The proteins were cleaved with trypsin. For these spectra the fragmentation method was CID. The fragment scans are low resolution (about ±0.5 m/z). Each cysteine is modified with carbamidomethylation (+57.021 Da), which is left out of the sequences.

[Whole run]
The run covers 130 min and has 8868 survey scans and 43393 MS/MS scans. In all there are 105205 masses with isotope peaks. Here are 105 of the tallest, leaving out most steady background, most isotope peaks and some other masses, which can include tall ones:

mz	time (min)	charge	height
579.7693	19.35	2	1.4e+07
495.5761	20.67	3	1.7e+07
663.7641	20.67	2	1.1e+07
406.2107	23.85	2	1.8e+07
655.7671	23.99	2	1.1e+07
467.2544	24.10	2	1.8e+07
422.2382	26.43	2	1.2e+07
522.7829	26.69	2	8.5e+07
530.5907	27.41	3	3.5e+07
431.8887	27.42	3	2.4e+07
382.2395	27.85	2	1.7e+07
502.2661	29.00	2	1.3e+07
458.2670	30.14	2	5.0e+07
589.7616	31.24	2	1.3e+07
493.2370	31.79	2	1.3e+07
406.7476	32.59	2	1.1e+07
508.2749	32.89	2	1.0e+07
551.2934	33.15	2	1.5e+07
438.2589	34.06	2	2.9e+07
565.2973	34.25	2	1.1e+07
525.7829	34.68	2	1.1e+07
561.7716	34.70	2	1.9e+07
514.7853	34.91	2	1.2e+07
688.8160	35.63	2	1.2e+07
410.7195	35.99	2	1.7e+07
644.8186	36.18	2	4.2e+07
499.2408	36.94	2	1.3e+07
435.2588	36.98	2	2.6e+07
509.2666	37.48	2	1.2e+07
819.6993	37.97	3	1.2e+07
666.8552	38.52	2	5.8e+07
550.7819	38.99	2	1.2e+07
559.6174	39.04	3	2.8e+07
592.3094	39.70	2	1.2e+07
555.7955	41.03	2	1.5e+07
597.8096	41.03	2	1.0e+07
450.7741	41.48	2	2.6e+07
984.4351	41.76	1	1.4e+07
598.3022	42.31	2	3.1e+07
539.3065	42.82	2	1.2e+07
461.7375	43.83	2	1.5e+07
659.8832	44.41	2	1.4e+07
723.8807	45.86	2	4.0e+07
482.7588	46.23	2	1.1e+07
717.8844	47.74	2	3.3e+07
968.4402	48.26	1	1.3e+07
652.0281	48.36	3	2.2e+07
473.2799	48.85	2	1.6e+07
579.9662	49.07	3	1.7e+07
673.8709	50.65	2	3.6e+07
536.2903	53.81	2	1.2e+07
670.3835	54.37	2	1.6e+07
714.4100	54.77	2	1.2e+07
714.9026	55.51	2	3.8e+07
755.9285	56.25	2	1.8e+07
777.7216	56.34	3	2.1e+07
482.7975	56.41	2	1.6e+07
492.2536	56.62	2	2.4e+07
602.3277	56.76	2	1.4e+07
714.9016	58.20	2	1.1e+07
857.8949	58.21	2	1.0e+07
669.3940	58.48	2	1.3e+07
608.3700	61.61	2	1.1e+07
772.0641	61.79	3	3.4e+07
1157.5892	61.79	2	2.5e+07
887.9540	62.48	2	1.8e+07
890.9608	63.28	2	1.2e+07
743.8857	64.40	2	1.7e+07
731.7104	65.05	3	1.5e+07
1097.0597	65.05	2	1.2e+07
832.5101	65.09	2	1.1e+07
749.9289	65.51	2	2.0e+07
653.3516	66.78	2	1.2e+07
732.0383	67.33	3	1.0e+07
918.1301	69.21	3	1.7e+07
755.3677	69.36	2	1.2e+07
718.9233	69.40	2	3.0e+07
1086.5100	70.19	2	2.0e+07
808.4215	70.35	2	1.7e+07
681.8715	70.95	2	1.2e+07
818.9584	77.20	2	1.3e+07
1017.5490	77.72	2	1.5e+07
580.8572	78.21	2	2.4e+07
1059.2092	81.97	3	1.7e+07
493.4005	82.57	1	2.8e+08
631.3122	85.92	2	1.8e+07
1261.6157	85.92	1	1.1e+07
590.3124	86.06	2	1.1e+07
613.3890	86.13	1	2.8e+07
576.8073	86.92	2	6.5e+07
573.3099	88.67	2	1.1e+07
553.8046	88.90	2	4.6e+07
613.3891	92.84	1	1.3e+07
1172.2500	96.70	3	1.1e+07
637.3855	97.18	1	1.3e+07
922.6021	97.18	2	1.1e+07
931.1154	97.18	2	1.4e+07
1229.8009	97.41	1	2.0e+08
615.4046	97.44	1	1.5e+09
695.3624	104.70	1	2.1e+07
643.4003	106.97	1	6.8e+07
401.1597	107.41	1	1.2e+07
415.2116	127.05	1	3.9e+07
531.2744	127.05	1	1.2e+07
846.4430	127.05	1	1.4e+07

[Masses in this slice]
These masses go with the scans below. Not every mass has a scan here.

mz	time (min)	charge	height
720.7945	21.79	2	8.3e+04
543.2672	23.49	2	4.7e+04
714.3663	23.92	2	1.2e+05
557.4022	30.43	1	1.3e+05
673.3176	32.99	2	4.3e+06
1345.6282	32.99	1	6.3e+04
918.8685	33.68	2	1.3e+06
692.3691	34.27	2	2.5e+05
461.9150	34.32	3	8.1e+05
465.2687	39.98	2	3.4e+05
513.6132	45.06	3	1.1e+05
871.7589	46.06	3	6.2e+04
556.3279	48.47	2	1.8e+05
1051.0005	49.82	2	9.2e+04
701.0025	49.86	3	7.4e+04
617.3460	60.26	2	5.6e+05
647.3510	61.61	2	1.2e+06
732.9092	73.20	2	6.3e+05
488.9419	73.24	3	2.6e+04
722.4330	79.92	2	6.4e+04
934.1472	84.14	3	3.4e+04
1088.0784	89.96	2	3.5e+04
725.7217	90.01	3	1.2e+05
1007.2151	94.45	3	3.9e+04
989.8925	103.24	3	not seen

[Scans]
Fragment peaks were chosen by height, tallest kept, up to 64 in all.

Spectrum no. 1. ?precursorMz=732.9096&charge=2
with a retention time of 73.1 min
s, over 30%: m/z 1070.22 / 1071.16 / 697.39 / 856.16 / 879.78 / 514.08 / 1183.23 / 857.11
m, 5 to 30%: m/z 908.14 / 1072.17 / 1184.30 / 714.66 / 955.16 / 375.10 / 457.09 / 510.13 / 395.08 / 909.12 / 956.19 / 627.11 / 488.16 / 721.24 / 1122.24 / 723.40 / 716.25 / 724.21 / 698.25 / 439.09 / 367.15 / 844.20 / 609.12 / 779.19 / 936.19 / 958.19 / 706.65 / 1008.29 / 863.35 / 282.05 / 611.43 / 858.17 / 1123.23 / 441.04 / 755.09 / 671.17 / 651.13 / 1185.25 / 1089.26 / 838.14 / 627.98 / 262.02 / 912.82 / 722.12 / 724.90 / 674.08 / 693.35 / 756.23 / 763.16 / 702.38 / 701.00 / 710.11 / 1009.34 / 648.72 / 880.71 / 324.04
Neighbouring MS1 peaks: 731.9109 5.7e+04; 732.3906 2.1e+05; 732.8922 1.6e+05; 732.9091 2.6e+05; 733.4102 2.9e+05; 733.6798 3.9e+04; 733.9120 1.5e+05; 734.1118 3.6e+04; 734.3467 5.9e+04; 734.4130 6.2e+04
Matched peaks: 457.09 [y3+ +YFK], 514.08 [y4+ +G], 627.11 [y5+ +L], 755.09 [y6+ +Q], 856.16 [y7+ +T], 955.16 [y8+ +V], 1070.22 [y9+ +D], 1183.23 [y10+ +I], 648.72 [y11++ +L], 697.39 [y12++ +P], 282.05 [b3+ +APL], 395.08 [b4+ +I], 510.13 [b5+ +D], 710.11 [b7+ +VT], 1008.29 [b10+ +QLG], 439.09 [y3-H2O+], 367.15 [a4+], 609.12 [b6+ or y5-H2O+], 838.14 [b8+ or y7-H2O+], 857.11 [y7+ isotope], 1009.34 [b10+ isotope], 1071.16 [y9+ isotope], 1184.30 [y10+ isotope]
Best match: APLIDVTQLGYFK
Certainty: 0.99

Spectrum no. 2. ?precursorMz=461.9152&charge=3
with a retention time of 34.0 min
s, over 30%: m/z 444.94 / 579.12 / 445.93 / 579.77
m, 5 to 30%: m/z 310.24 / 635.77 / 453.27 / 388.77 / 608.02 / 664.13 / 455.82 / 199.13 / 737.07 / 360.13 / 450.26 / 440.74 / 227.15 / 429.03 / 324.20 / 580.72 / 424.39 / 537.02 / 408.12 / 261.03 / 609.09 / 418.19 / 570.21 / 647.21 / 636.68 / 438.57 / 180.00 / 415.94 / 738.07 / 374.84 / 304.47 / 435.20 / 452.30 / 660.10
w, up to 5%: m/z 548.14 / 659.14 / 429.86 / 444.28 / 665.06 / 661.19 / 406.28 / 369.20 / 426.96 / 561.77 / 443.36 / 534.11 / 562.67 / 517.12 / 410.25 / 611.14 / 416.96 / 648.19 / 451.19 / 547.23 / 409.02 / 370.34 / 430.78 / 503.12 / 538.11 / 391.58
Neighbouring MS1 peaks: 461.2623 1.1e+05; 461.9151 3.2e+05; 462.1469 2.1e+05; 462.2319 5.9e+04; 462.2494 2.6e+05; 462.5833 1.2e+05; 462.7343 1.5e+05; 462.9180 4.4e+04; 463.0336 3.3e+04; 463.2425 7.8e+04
Matched peaks: 261.03 [y2+ +NK], 408.12 [y3+ +M[Oxidation]], 537.02 [y4+ +E], 608.02 [y5+ +A], 737.07 [y6+ +E], 579.12 [y10++], 635.77 [y11++ +L], 227.15 [b2+ +LL], 435.20 [b4+ +AH], 548.14 [b5+ +L], 647.21 [b6+ +V], 324.20 [b6++], 388.77 [b7++ +E], 360.13 [y6-H2O++], 199.13 [a2+], 424.39 [b8++ or y11+++], 455.82 [parent-H2O+++], 538.11 [y4+ isotope], 609.09 [y5+ isotope], 648.19 [b6+ isotope], 738.07 [y6+ isotope]
Best match: LLAHLVEAEM[Oxidation]NK
Certainty: 0.99

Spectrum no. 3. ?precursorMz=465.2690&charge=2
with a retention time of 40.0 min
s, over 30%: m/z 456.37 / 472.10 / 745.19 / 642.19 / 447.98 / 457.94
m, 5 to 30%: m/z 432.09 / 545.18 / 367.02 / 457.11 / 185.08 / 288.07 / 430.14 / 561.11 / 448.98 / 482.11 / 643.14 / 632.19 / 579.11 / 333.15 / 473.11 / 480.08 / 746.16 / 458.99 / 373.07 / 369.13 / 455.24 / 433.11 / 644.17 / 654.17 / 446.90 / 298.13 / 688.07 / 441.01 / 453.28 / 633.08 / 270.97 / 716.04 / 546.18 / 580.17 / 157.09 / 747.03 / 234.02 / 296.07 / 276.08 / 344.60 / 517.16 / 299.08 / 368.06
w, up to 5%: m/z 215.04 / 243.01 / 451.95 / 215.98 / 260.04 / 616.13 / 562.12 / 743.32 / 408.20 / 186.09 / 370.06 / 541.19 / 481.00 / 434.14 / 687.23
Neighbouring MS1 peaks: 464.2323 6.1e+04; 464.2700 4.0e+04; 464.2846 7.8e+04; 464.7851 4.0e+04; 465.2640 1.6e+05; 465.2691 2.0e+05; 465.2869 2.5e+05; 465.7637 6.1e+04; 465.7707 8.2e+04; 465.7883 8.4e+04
Matched peaks: 276.08 [y2+ +EK], 447.98 [y4+ +GD], 561.11 [y5+ +L], 632.19 [y6+ +A], 745.19 [y7+ +L], 185.08 [b2+ +LA], 298.13 [b3+ +L], 369.13 [b4+ +A], 482.11 [b5+ +L], 654.17 [b7+ +GD], 157.09 [a2+], 373.07 [y7++ or y3-H2O+], 456.37 [parent-H2O++], 370.06 [b4+ isotope], 448.98 [y4+ isotope], 562.12 [y5+ isotope], 633.08 [y6+ isotope], 746.16 [y7+ isotope]
Best match: LALALGDEK
Certainty: 0.65

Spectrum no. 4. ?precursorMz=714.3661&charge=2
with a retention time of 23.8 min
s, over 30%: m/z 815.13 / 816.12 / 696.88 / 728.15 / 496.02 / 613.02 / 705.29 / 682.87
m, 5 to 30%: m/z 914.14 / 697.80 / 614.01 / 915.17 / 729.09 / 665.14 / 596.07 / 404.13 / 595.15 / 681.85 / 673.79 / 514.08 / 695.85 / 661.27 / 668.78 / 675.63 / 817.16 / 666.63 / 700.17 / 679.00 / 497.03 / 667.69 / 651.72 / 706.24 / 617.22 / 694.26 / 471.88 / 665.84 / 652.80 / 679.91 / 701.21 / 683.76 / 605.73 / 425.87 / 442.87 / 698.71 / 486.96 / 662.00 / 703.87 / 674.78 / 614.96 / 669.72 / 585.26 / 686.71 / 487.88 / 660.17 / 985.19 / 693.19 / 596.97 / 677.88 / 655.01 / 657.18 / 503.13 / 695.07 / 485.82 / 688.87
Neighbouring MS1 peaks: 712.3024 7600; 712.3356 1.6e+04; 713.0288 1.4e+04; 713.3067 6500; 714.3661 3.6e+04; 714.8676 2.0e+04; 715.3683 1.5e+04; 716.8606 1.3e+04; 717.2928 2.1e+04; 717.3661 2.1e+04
Matched peaks: 404.13 [y3+ +QTR], 503.13 [y4+ +V], 728.15 [y6+ +PQ], 815.13 [y7+ +S], 914.14 [y8+ +V], 985.19 [y9+ +A], 442.87 [b4+], 514.08 [b5+ +A], 613.02 [b6+ +V], 700.17 [b7+ +S], 425.87 [b4-NH3+], 496.02 [b5-H2O+], 595.15 [b6-H2O+], 596.07 [b6-NH3+], 705.29 [parent-H2O++], 596.97 [b6-NH3+ isotope], 701.21 [b7+ isotope], 729.09 [y6+ isotope], 816.12 [y7+ isotope]
Best match: EAQNAVSPQVQTR
Certainty: 0.99

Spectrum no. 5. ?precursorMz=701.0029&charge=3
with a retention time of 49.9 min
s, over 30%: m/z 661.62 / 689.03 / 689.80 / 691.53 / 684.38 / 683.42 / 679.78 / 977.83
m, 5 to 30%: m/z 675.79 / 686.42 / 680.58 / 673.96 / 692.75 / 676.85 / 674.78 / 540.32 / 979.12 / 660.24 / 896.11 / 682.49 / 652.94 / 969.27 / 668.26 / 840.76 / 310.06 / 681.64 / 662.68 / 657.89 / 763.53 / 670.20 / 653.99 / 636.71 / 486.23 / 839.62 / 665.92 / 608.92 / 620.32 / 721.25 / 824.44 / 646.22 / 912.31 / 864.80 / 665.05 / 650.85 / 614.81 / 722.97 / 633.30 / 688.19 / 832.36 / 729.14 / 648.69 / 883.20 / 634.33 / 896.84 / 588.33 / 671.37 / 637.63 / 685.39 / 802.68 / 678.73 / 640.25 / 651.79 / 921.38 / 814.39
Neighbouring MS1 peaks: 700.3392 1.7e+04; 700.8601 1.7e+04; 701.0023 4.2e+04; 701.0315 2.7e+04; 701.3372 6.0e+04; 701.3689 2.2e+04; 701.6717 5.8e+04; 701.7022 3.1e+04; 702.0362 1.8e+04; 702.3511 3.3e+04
Matched peaks: 310.06 [y2+ +YK], 650.85 [y12++], 686.42 [y13++ +A], 977.83 [b19++]
Best match: LM[Oxidation]TAPAEASTGSSSANWLYK
Certainty: 0.90

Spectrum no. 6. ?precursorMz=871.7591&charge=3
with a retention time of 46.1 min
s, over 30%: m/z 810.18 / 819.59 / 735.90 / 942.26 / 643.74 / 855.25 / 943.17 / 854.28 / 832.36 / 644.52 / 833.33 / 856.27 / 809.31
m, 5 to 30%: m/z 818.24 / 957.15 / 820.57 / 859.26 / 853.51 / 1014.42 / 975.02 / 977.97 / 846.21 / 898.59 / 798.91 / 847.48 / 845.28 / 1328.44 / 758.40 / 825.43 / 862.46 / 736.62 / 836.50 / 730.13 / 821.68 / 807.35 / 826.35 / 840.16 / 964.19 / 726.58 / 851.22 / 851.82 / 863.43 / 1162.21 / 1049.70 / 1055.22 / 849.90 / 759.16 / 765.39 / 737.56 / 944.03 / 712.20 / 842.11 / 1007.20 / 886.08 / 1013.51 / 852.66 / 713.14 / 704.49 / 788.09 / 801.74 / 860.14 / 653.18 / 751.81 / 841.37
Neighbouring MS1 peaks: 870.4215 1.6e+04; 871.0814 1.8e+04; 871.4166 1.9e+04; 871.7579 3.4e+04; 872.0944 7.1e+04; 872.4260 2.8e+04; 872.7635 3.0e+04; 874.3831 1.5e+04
Matched peaks: 643.74 [y11++], 735.90 [y13++ +PS], 855.25 [y16++ +APA], 977.97 [y19++ +ASS], 1013.51 [y20++ +A], 810.18 [b19++], 942.26 [y18++ or b22-H2O++]
Best match: ASTSAVAAASSAPAPSPPPPNAM[Oxidation]IYDR
Certainty: 0.85

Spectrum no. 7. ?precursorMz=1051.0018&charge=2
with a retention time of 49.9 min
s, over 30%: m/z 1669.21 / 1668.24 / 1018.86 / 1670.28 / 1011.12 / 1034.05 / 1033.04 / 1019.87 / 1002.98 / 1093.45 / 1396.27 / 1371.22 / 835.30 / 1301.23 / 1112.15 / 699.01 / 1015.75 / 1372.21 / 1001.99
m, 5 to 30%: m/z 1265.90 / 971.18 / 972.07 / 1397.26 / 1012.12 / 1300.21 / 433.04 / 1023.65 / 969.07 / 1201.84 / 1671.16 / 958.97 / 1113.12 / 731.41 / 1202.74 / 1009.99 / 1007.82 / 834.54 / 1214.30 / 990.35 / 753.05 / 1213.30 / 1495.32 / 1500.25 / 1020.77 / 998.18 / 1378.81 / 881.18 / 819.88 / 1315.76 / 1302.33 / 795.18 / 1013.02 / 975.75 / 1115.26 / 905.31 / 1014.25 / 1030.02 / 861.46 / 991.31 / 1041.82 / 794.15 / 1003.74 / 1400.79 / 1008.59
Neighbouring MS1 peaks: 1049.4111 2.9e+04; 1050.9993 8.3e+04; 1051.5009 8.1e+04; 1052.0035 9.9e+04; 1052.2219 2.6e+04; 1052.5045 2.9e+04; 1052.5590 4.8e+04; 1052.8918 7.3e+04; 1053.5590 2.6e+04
Matched peaks: 794.15 [y6+], 881.18 [y7+ +S], 1112.15 [y10+ +GSS], 1213.30 [y11+ +T], 1300.21 [y12+ +S], 1371.22 [y13+ +A], 1500.25 [y14+ +E], 834.54 [y16++ +PA], 433.04 [b4+], 971.18 [b10-H2O+], 1115.26 [b12-H2O+], 1041.82 [parent-H2O++], 1113.12 [y10+ isotope], 1372.21 [y13+ isotope]
Best match: LM[Oxidation]TAPAEASTGSSSANWLYK
Certainty: 0.90

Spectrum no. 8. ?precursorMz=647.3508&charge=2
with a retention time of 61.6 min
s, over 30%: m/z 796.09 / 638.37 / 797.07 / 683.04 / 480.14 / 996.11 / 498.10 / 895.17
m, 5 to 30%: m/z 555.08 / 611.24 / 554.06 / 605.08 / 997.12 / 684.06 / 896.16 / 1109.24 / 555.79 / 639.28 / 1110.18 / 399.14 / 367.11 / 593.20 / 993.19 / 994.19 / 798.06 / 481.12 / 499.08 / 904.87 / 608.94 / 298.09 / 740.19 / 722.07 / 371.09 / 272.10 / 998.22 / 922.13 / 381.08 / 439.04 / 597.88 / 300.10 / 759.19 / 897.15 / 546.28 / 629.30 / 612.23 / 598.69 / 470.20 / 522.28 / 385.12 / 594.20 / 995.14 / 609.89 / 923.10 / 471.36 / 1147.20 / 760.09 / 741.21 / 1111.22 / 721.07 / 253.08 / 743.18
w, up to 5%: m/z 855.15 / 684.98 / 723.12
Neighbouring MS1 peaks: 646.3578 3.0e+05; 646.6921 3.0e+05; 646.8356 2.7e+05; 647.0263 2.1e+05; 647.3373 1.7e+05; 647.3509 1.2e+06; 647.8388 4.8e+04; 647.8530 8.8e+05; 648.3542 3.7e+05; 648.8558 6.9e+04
Matched peaks: 439.04 [y3+ +YEK], 554.06 [y4+ +D], 683.04 [y5+ +E], 796.09 [y6+ +L], 895.17 [y7+ +V], 996.11 [y8+ +T], 1109.24 [y9+ +L], 555.08 [y9++], 298.09 [b3+ +LAL], 399.14 [b4+ +T], 498.10 [b5+ +V], 611.24 [b6+ +L], 740.19 [b7+ +E], 855.15 [b8+ +D], 1147.20 [b10+ +YE], 381.08 [b4-H2O+], 480.14 [b5-H2O+], 593.20 [b6-H2O+], 722.07 [b7-H2O+], 371.09 [a4+], 470.20 [a5+], 638.37 [parent-H2O++], 481.12 [b5-H2O+ isotope], 499.08 [b5+ isotope], 594.20 [b6-H2O+ isotope], 612.23 [b6+ isotope], 684.06 [y5+ isotope], 723.12 [b7-H2O+ isotope], 797.07 [y6+ isotope], 896.16 [y7+ isotope], 997.12 [y8+ isotope], 1110.18 [y9+ isotope]
Best match: LALTVLEDYEK
Certainty: 0.99

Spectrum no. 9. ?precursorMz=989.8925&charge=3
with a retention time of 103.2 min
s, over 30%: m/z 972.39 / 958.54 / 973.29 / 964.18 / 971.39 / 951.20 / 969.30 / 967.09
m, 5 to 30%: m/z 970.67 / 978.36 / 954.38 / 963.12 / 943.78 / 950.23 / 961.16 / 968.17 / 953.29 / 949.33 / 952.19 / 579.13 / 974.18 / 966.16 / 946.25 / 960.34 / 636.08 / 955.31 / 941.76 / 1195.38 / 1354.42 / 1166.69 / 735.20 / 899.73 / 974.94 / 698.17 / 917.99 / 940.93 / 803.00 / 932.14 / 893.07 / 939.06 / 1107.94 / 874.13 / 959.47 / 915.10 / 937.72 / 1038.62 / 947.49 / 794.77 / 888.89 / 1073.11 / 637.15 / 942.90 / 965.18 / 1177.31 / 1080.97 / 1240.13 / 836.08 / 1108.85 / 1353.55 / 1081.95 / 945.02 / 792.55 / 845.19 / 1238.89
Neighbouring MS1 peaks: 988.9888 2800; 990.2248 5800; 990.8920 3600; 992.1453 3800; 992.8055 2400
Matched peaks: no assignments
Best match: unidentified

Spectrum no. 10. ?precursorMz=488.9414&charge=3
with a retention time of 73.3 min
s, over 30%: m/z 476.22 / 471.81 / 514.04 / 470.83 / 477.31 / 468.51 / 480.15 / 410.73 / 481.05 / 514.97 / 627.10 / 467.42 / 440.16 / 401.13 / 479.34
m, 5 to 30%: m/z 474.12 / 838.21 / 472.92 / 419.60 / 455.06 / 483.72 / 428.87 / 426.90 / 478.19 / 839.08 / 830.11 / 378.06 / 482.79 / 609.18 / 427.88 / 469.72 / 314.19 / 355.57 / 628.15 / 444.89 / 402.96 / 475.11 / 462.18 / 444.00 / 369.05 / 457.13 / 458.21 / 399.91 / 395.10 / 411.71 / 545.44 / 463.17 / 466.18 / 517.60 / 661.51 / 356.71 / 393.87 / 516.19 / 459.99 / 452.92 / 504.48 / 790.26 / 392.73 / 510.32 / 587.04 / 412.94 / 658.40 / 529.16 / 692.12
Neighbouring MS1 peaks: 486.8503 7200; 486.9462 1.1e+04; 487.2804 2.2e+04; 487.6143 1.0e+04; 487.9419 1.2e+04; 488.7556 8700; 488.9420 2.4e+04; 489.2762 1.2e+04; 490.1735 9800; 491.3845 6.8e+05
The same neutral mass as scan 1, at another charge and at about the same time. The peaks in common include that scan's b4+, y3+, y4+ and y5+.
Matched peaks: 457.13 [y3+ +YFK], 514.04 [y4+ +G], 627.10 [y5+ +L], 378.06 [y6++ +Q], 428.87 [y7++ +T], 395.10 [b4+], 355.57 [b7++ +DVT], 838.21 [b8+ +Q], 476.22 [b9++ +L], 410.73 [b8-H2O++], 419.60 [b8++ or y7-H2O++], 609.18 [b6+ or y5-H2O+], 628.15 [y5+ isotope], 839.08 [b8+ isotope]
Best match: APLIDVTQLGYFK
Certainty: 0.99

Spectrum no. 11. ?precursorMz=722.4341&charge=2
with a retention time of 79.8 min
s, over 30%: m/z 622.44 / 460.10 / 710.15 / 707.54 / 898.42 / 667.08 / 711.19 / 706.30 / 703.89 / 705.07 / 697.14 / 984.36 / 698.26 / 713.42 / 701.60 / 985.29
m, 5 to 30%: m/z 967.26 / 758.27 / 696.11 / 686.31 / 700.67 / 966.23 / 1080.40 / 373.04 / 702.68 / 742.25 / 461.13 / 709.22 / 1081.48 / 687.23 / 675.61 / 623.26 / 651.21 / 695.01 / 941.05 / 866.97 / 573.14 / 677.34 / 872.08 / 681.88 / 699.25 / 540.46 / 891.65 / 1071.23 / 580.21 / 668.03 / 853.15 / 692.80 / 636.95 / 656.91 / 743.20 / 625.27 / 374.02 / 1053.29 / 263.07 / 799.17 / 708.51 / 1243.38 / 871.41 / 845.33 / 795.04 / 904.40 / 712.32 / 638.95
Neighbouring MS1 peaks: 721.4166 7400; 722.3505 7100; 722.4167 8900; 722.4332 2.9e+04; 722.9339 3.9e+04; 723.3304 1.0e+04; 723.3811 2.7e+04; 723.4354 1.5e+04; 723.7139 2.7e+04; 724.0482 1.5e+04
Matched peaks: 373.04 [y3+ +PTR], 460.10 [y4+ +S], 573.14 [y5+ +L], 686.31 [y6+ +I], 1080.40 [y10+], 622.44 [y11++ +Y], 461.13 [b4+], 758.27 [b7+ +LAL], 871.41 [b8+ +I], 984.36 [b9+ +L], 713.42 [parent-H2O++], 1081.48 [y10+ isotope]
Best match: TVYPLALILSPTR
Certainty: 0.99

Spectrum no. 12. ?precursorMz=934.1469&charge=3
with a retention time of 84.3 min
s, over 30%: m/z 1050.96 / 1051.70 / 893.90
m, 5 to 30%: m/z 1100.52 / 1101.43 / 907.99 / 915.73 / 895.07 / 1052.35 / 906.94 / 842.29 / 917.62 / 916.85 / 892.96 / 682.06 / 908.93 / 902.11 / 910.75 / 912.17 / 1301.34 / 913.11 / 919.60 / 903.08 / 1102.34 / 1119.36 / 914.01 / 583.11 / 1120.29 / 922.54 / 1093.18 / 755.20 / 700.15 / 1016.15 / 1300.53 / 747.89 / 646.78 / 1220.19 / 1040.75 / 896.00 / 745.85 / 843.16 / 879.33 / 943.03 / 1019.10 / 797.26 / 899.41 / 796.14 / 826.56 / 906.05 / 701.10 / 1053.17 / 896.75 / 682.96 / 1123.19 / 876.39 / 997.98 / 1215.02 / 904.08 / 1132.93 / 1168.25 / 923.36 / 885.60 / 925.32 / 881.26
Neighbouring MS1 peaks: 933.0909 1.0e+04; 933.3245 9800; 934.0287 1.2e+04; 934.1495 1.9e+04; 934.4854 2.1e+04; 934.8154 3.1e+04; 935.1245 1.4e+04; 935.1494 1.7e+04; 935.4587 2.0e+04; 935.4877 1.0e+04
Matched peaks: 915.73 [y7+], 1100.52 [y18++], 1300.53 [y22++], 797.26 [b8+], 1050.96 [y17++ or b19++], 916.85 [y7+ isotope]
Best match: TVGDDIVPLVM[Oxidation]PFIEENITKPDWR
Certainty: 0.90

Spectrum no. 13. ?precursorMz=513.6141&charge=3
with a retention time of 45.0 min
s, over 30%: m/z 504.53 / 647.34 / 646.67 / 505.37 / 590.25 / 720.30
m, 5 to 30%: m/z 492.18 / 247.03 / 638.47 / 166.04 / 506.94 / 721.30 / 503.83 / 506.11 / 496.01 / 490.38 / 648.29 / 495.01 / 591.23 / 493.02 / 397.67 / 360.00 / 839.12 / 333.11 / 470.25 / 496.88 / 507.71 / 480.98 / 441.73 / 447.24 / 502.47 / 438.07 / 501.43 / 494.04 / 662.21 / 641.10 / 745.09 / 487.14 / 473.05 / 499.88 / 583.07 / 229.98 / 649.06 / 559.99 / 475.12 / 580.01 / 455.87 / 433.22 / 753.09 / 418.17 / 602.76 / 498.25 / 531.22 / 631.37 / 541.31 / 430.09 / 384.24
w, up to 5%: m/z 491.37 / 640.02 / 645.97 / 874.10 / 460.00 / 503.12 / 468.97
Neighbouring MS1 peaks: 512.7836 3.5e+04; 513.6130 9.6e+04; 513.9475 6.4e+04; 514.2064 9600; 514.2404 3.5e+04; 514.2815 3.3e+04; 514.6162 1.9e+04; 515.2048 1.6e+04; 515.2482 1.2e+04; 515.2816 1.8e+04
Matched peaks: 418.17 [y4+], 531.22 [y5+ +L], 506.11 [y9++], 590.25 [y11++ +PA], 646.67 [y12++ +L], 720.30 [y13++ +M[Oxidation]], 247.03 [b2+ +VM[Oxidation]], 360.00 [b3+ +L], 333.11 [b6++ +PAH], 397.67 [b7++ +E], 447.24 [b8++ +V], 504.53 [b9++ +D], 438.07 [y8++ or b8-H2O++]
Best match: VM[Oxidation]LPAHEVDLTAVK
Certainty: 0.99

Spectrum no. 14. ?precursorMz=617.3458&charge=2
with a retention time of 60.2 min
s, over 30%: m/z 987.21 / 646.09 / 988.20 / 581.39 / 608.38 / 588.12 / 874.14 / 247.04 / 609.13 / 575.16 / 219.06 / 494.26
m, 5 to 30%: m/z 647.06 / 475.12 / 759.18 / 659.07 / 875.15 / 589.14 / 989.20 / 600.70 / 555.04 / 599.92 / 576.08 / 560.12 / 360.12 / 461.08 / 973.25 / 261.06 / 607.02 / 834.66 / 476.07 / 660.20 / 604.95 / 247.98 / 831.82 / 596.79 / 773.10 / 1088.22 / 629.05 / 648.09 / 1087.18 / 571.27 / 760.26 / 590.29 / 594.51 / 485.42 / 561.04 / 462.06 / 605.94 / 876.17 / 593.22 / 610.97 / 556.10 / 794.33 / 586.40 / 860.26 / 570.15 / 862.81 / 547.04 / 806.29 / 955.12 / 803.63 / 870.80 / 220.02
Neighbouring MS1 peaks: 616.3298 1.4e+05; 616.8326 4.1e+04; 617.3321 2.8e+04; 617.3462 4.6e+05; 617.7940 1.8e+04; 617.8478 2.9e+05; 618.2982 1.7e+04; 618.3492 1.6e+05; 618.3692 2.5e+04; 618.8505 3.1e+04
Matched peaks: 261.06 [y2+ +NK], 461.08 [y4+ +SL], 575.16 [y5+ +N], 646.09 [y6+ +A], 759.18 [y7+ +I], 874.14 [y8+ +D], 987.21 [y9+ +I], 494.26 [y9++], 247.04 [b2+ +FV], 360.12 [b3+ +I], 475.12 [b4+ +D], 588.12 [b5+ +I], 659.07 [b6+ +A], 773.10 [b7+ +N], 860.26 [b8+ +S], 973.25 [b9+ +L], 1087.18 [b10+ +N], 629.05 [y6-NH3+], 570.15 [b5-H2O+], 955.12 [b9-H2O+], 219.06 [a2+], 608.38 [parent-H2O++], 609.13 [parent-NH3++], 576.08 [y5+ isotope], 589.14 [b5+ isotope], 647.06 [y6+ isotope], 660.20 [b6+ isotope], 760.26 [y7+ isotope], 875.15 [y8+ isotope], 988.20 [y9+ isotope]
Best match: FVIDIANSLNK
Certainty: 0.99

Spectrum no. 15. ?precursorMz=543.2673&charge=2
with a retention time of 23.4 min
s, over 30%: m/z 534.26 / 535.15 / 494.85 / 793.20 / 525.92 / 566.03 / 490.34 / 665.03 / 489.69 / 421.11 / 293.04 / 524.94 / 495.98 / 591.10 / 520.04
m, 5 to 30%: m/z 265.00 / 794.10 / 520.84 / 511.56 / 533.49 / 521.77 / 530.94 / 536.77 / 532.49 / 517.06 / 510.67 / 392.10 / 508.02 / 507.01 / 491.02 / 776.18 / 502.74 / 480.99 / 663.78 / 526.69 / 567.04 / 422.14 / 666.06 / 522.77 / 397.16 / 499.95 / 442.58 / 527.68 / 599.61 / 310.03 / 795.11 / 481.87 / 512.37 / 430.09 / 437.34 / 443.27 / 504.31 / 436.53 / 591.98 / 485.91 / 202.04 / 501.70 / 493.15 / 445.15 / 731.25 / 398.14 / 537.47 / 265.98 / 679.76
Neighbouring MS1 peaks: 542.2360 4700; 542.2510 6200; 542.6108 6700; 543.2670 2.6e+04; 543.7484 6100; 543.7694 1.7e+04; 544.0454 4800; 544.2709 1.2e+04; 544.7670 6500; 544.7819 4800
Matched peaks: 310.03 [y2+ +YK], 494.85 [y4+ +GQ], 566.03 [y5+ +A], 665.03 [y6+ +V], 793.20 [y7+ +Q], 397.16 [y7++], 293.04 [b2+ +YE], 421.11 [b3+ +Q], 520.04 [b4+ +V], 591.10 [b5+ +A], 776.18 [b7+ +GQ], 265.00 [a2+], 534.26 [parent-H2O++], 422.14 [b3+ isotope], 567.04 [y5+ isotope], 591.98 [b5+ isotope], 666.06 [y6+ isotope], 794.10 [y7+ isotope]
Best match: YEQVAGQYK
Certainty: 0.99

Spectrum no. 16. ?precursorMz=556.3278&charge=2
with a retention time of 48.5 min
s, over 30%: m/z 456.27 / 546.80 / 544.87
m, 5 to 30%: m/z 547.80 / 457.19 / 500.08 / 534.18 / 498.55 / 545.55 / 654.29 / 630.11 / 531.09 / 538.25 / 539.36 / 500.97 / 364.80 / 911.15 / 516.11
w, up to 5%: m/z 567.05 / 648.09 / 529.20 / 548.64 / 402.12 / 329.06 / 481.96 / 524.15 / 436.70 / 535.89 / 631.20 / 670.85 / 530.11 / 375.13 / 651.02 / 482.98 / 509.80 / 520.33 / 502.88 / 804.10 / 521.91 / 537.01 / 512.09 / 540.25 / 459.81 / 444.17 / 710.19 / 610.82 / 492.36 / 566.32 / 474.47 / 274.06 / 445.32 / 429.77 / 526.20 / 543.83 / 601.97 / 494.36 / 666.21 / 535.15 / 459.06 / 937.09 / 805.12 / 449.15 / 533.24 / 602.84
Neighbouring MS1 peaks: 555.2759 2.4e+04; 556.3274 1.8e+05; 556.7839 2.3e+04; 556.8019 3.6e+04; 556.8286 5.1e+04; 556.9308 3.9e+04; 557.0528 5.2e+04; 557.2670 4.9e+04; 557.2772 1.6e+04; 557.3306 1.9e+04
Matched peaks: 274.06 [y2+ +VR], 402.12 [y3+ +Q], 531.09 [y4+ +E], 630.11 [y5+ +V], 456.27 [y8++ +PAI], 481.96 [b5+], 710.19 [b7+ +VE], 631.20 [y5+ isotope]
Best match: SLPAIVEQVR
Certainty: 0.95

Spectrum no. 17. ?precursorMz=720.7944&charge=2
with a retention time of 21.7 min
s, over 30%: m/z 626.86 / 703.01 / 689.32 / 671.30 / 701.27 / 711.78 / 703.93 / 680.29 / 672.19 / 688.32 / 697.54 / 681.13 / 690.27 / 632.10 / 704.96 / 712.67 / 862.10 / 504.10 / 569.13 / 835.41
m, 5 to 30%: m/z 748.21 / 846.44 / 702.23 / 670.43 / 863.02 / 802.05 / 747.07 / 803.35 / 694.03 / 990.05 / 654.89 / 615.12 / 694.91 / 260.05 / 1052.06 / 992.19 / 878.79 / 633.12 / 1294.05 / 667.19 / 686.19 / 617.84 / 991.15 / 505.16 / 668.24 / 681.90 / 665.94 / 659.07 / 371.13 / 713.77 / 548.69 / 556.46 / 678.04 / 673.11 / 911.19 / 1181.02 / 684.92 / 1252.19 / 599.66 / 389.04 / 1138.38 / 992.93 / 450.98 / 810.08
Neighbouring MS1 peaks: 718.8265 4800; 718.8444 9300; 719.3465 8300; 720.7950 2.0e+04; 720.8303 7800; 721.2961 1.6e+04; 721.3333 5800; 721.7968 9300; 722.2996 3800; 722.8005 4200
Matched peaks: 260.05 [y2+ +IK], 389.04 [y3+ +E], 504.10 [y4+ +D], 632.10 [y6+ +GA], 747.07 [y7+ +D], 862.10 [y8+ +D], 990.05 [y9+ +Q], 569.13 [y10++ +M[Oxidation]], 1252.19 [y11+ +D], 626.86 [y11++], 670.43 [y12++ +S], 450.98 [b4+], 694.03 [b6+ +QD], 1052.06 [b10+], 371.13 [y3-H2O+], 615.12 [y6-NH3+], 711.78 [parent-H2O++], 505.16 [y4+ isotope], 633.12 [y6+ isotope], 863.02 [y8+ isotope], 991.15 [y9+ isotope]
Best match: TSDM[Oxidation]QDDGADEIK
Certainty: 0.99

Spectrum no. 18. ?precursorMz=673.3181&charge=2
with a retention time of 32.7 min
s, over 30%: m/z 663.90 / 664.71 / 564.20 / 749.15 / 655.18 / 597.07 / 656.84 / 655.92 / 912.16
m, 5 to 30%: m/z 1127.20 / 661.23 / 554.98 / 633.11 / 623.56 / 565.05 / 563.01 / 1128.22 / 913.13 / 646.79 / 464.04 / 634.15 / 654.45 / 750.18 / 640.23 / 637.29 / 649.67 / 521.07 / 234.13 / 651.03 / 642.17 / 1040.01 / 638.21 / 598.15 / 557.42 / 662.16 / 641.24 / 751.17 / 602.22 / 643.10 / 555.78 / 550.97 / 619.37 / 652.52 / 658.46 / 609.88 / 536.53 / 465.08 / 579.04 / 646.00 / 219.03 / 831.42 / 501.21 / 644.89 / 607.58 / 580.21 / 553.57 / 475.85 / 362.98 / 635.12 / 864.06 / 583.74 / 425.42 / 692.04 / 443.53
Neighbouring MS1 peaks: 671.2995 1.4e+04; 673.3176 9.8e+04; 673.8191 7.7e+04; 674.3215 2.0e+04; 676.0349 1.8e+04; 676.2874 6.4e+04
Matched peaks: 234.13 [y2+ +SK], 362.98 [y3+ +E], 464.04 [y4+ +T], 563.01 [y5+ +V], 692.04 [y6+ +E], 749.15 [y7+ +G], 912.16 [y8+ +Y], 1127.20 [y10+ +SQ], 564.20 [y10++], 219.03 [b2+ +AF], 597.07 [b5+ +SQY], 579.04 [b5-H2O+], 864.06 [b8-H2O+], 663.90 [parent-H2O++], 598.15 [b5+ isotope], 750.18 [y7+ isotope], 913.13 [y8+ isotope], 1128.22 [y10+ isotope]
Best match: AFSQYGEVTESK
Certainty: 0.99

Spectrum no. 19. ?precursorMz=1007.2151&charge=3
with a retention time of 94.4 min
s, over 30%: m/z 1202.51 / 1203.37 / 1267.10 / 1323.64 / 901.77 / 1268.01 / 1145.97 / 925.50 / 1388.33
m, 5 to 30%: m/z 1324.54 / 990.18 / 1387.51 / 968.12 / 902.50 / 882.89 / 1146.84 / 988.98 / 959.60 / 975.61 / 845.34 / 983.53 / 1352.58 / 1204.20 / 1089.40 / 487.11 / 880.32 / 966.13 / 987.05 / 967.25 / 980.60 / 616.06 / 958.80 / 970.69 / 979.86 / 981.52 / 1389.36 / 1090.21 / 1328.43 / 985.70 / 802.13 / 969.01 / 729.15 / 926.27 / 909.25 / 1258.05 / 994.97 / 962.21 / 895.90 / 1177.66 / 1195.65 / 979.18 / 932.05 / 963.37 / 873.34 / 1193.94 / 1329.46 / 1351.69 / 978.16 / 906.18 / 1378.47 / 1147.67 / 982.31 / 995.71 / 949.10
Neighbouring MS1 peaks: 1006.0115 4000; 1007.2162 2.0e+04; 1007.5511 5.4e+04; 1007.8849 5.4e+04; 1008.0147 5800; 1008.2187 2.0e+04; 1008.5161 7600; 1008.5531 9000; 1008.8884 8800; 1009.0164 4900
Matched peaks: 487.11 [y5+], 882.89 [y17++], 959.60 [y19++ +GP], 1089.40 [b21++], 1145.97 [b22++ +L], 1202.51 [b23++ +L], 1267.10 [b24++ +E], 1323.64 [b25++ +L], 1352.58 [b26++ +G], 975.61 [a9+]
Best match: YISPGPIQFVGPTANAVNHTLLLELGAQV
Certainty: 0.99

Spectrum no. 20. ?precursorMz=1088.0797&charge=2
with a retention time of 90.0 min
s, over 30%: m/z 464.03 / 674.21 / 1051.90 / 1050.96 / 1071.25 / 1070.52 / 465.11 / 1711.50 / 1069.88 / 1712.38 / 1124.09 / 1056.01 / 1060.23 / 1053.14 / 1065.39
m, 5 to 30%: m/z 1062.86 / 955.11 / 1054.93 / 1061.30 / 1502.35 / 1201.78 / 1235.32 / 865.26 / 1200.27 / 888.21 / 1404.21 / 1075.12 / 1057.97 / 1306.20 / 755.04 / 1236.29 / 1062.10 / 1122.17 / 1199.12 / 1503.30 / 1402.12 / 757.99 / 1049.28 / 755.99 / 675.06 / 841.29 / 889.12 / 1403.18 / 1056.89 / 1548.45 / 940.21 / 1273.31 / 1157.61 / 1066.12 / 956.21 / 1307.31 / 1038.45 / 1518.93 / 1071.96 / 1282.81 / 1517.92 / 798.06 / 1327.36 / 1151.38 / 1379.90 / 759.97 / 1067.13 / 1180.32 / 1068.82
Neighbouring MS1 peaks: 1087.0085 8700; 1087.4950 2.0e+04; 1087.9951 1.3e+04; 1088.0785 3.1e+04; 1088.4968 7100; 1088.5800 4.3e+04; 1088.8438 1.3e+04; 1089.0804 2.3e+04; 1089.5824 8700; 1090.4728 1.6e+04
Matched peaks: 464.03 [y4+], 674.21 [y6+ +PI], 888.21 [y8+ +DV], 1122.17 [y10+ +AY], 1235.32 [y11+ +L], 940.21 [b9+], 1711.50 [b16+], 841.29 [a8+], 465.11 [y4+ isotope], 675.06 [y6+ isotope], 1236.29 [y11+ isotope], 1712.38 [b16+ isotope]
Best match: WVGGEVIQALAYDVPIPGYK
Certainty: 0.90

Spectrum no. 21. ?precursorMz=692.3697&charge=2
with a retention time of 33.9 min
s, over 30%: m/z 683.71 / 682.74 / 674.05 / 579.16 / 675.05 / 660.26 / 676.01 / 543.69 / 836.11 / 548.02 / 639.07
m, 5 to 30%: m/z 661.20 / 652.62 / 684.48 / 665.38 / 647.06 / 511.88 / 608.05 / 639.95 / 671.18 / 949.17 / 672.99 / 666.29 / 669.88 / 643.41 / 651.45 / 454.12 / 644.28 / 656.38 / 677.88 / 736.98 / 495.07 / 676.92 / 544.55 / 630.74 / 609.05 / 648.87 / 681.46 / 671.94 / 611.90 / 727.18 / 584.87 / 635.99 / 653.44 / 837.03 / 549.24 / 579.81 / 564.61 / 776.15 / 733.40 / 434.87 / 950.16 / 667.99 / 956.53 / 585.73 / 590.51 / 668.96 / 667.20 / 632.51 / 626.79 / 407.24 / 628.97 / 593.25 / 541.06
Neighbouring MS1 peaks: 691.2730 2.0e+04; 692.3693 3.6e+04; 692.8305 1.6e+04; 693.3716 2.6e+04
Same neutral mass as scan 2, in a different charge state and at about the same time. Recurring here: scan 2's b5+, y5+, y6+ and y10++.
Matched peaks: 608.05 [y5+], 736.98 [y6+ +E], 836.11 [y7+ +V], 949.17 [y8+ +L], 543.69 [y9++ +H], 579.16 [y10++ +A], 548.02 [b5+], 776.15 [b7+ +VE], 837.03 [y7+ isotope], 950.16 [y8+ isotope]
Best match: LLAHLVEAEM[Oxidation]NK
Certainty: 0.98

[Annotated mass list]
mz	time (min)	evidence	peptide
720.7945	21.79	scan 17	TSDM[Oxidation]QDDGADEIK
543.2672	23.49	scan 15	YEQVAGQYK
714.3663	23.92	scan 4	EAQNAVSPQVQTR
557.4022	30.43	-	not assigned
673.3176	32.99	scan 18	AFSQYGEVTESK
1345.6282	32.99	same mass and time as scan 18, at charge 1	AFSQYGEVTESK
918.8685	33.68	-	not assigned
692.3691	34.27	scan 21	LLAHLVEAEM[Oxidation]NK
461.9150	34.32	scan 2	LLAHLVEAEM[Oxidation]NK
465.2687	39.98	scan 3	LALALGDEK (uncertain)
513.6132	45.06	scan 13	VM[Oxidation]LPAHEVDLTAVK
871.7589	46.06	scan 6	ASTSAVAAASSAPAPSPPPPNAM[Oxidation]IYDR
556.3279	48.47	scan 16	SLPAIVEQVR
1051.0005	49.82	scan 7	LM[Oxidation]TAPAEASTGSSSANWLYK
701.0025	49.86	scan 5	LM[Oxidation]TAPAEASTGSSSANWLYK
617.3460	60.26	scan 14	FVIDIANSLNK
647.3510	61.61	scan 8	LALTVLEDYEK
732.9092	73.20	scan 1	APLIDVTQLGYFK
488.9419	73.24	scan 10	APLIDVTQLGYFK
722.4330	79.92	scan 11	TVYPLALILSPTR
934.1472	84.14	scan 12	TVGDDIVPLVM[Oxidation]PFIEENITKPDWR
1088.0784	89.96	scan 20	WVGGEVIQALAYDVPIPGYK
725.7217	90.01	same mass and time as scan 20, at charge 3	WVGGEVIQALAYDVPIPGYK
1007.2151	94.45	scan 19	YISPGPIQFVGPTANAVNHTLLLELGAQV
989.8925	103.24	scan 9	not assigned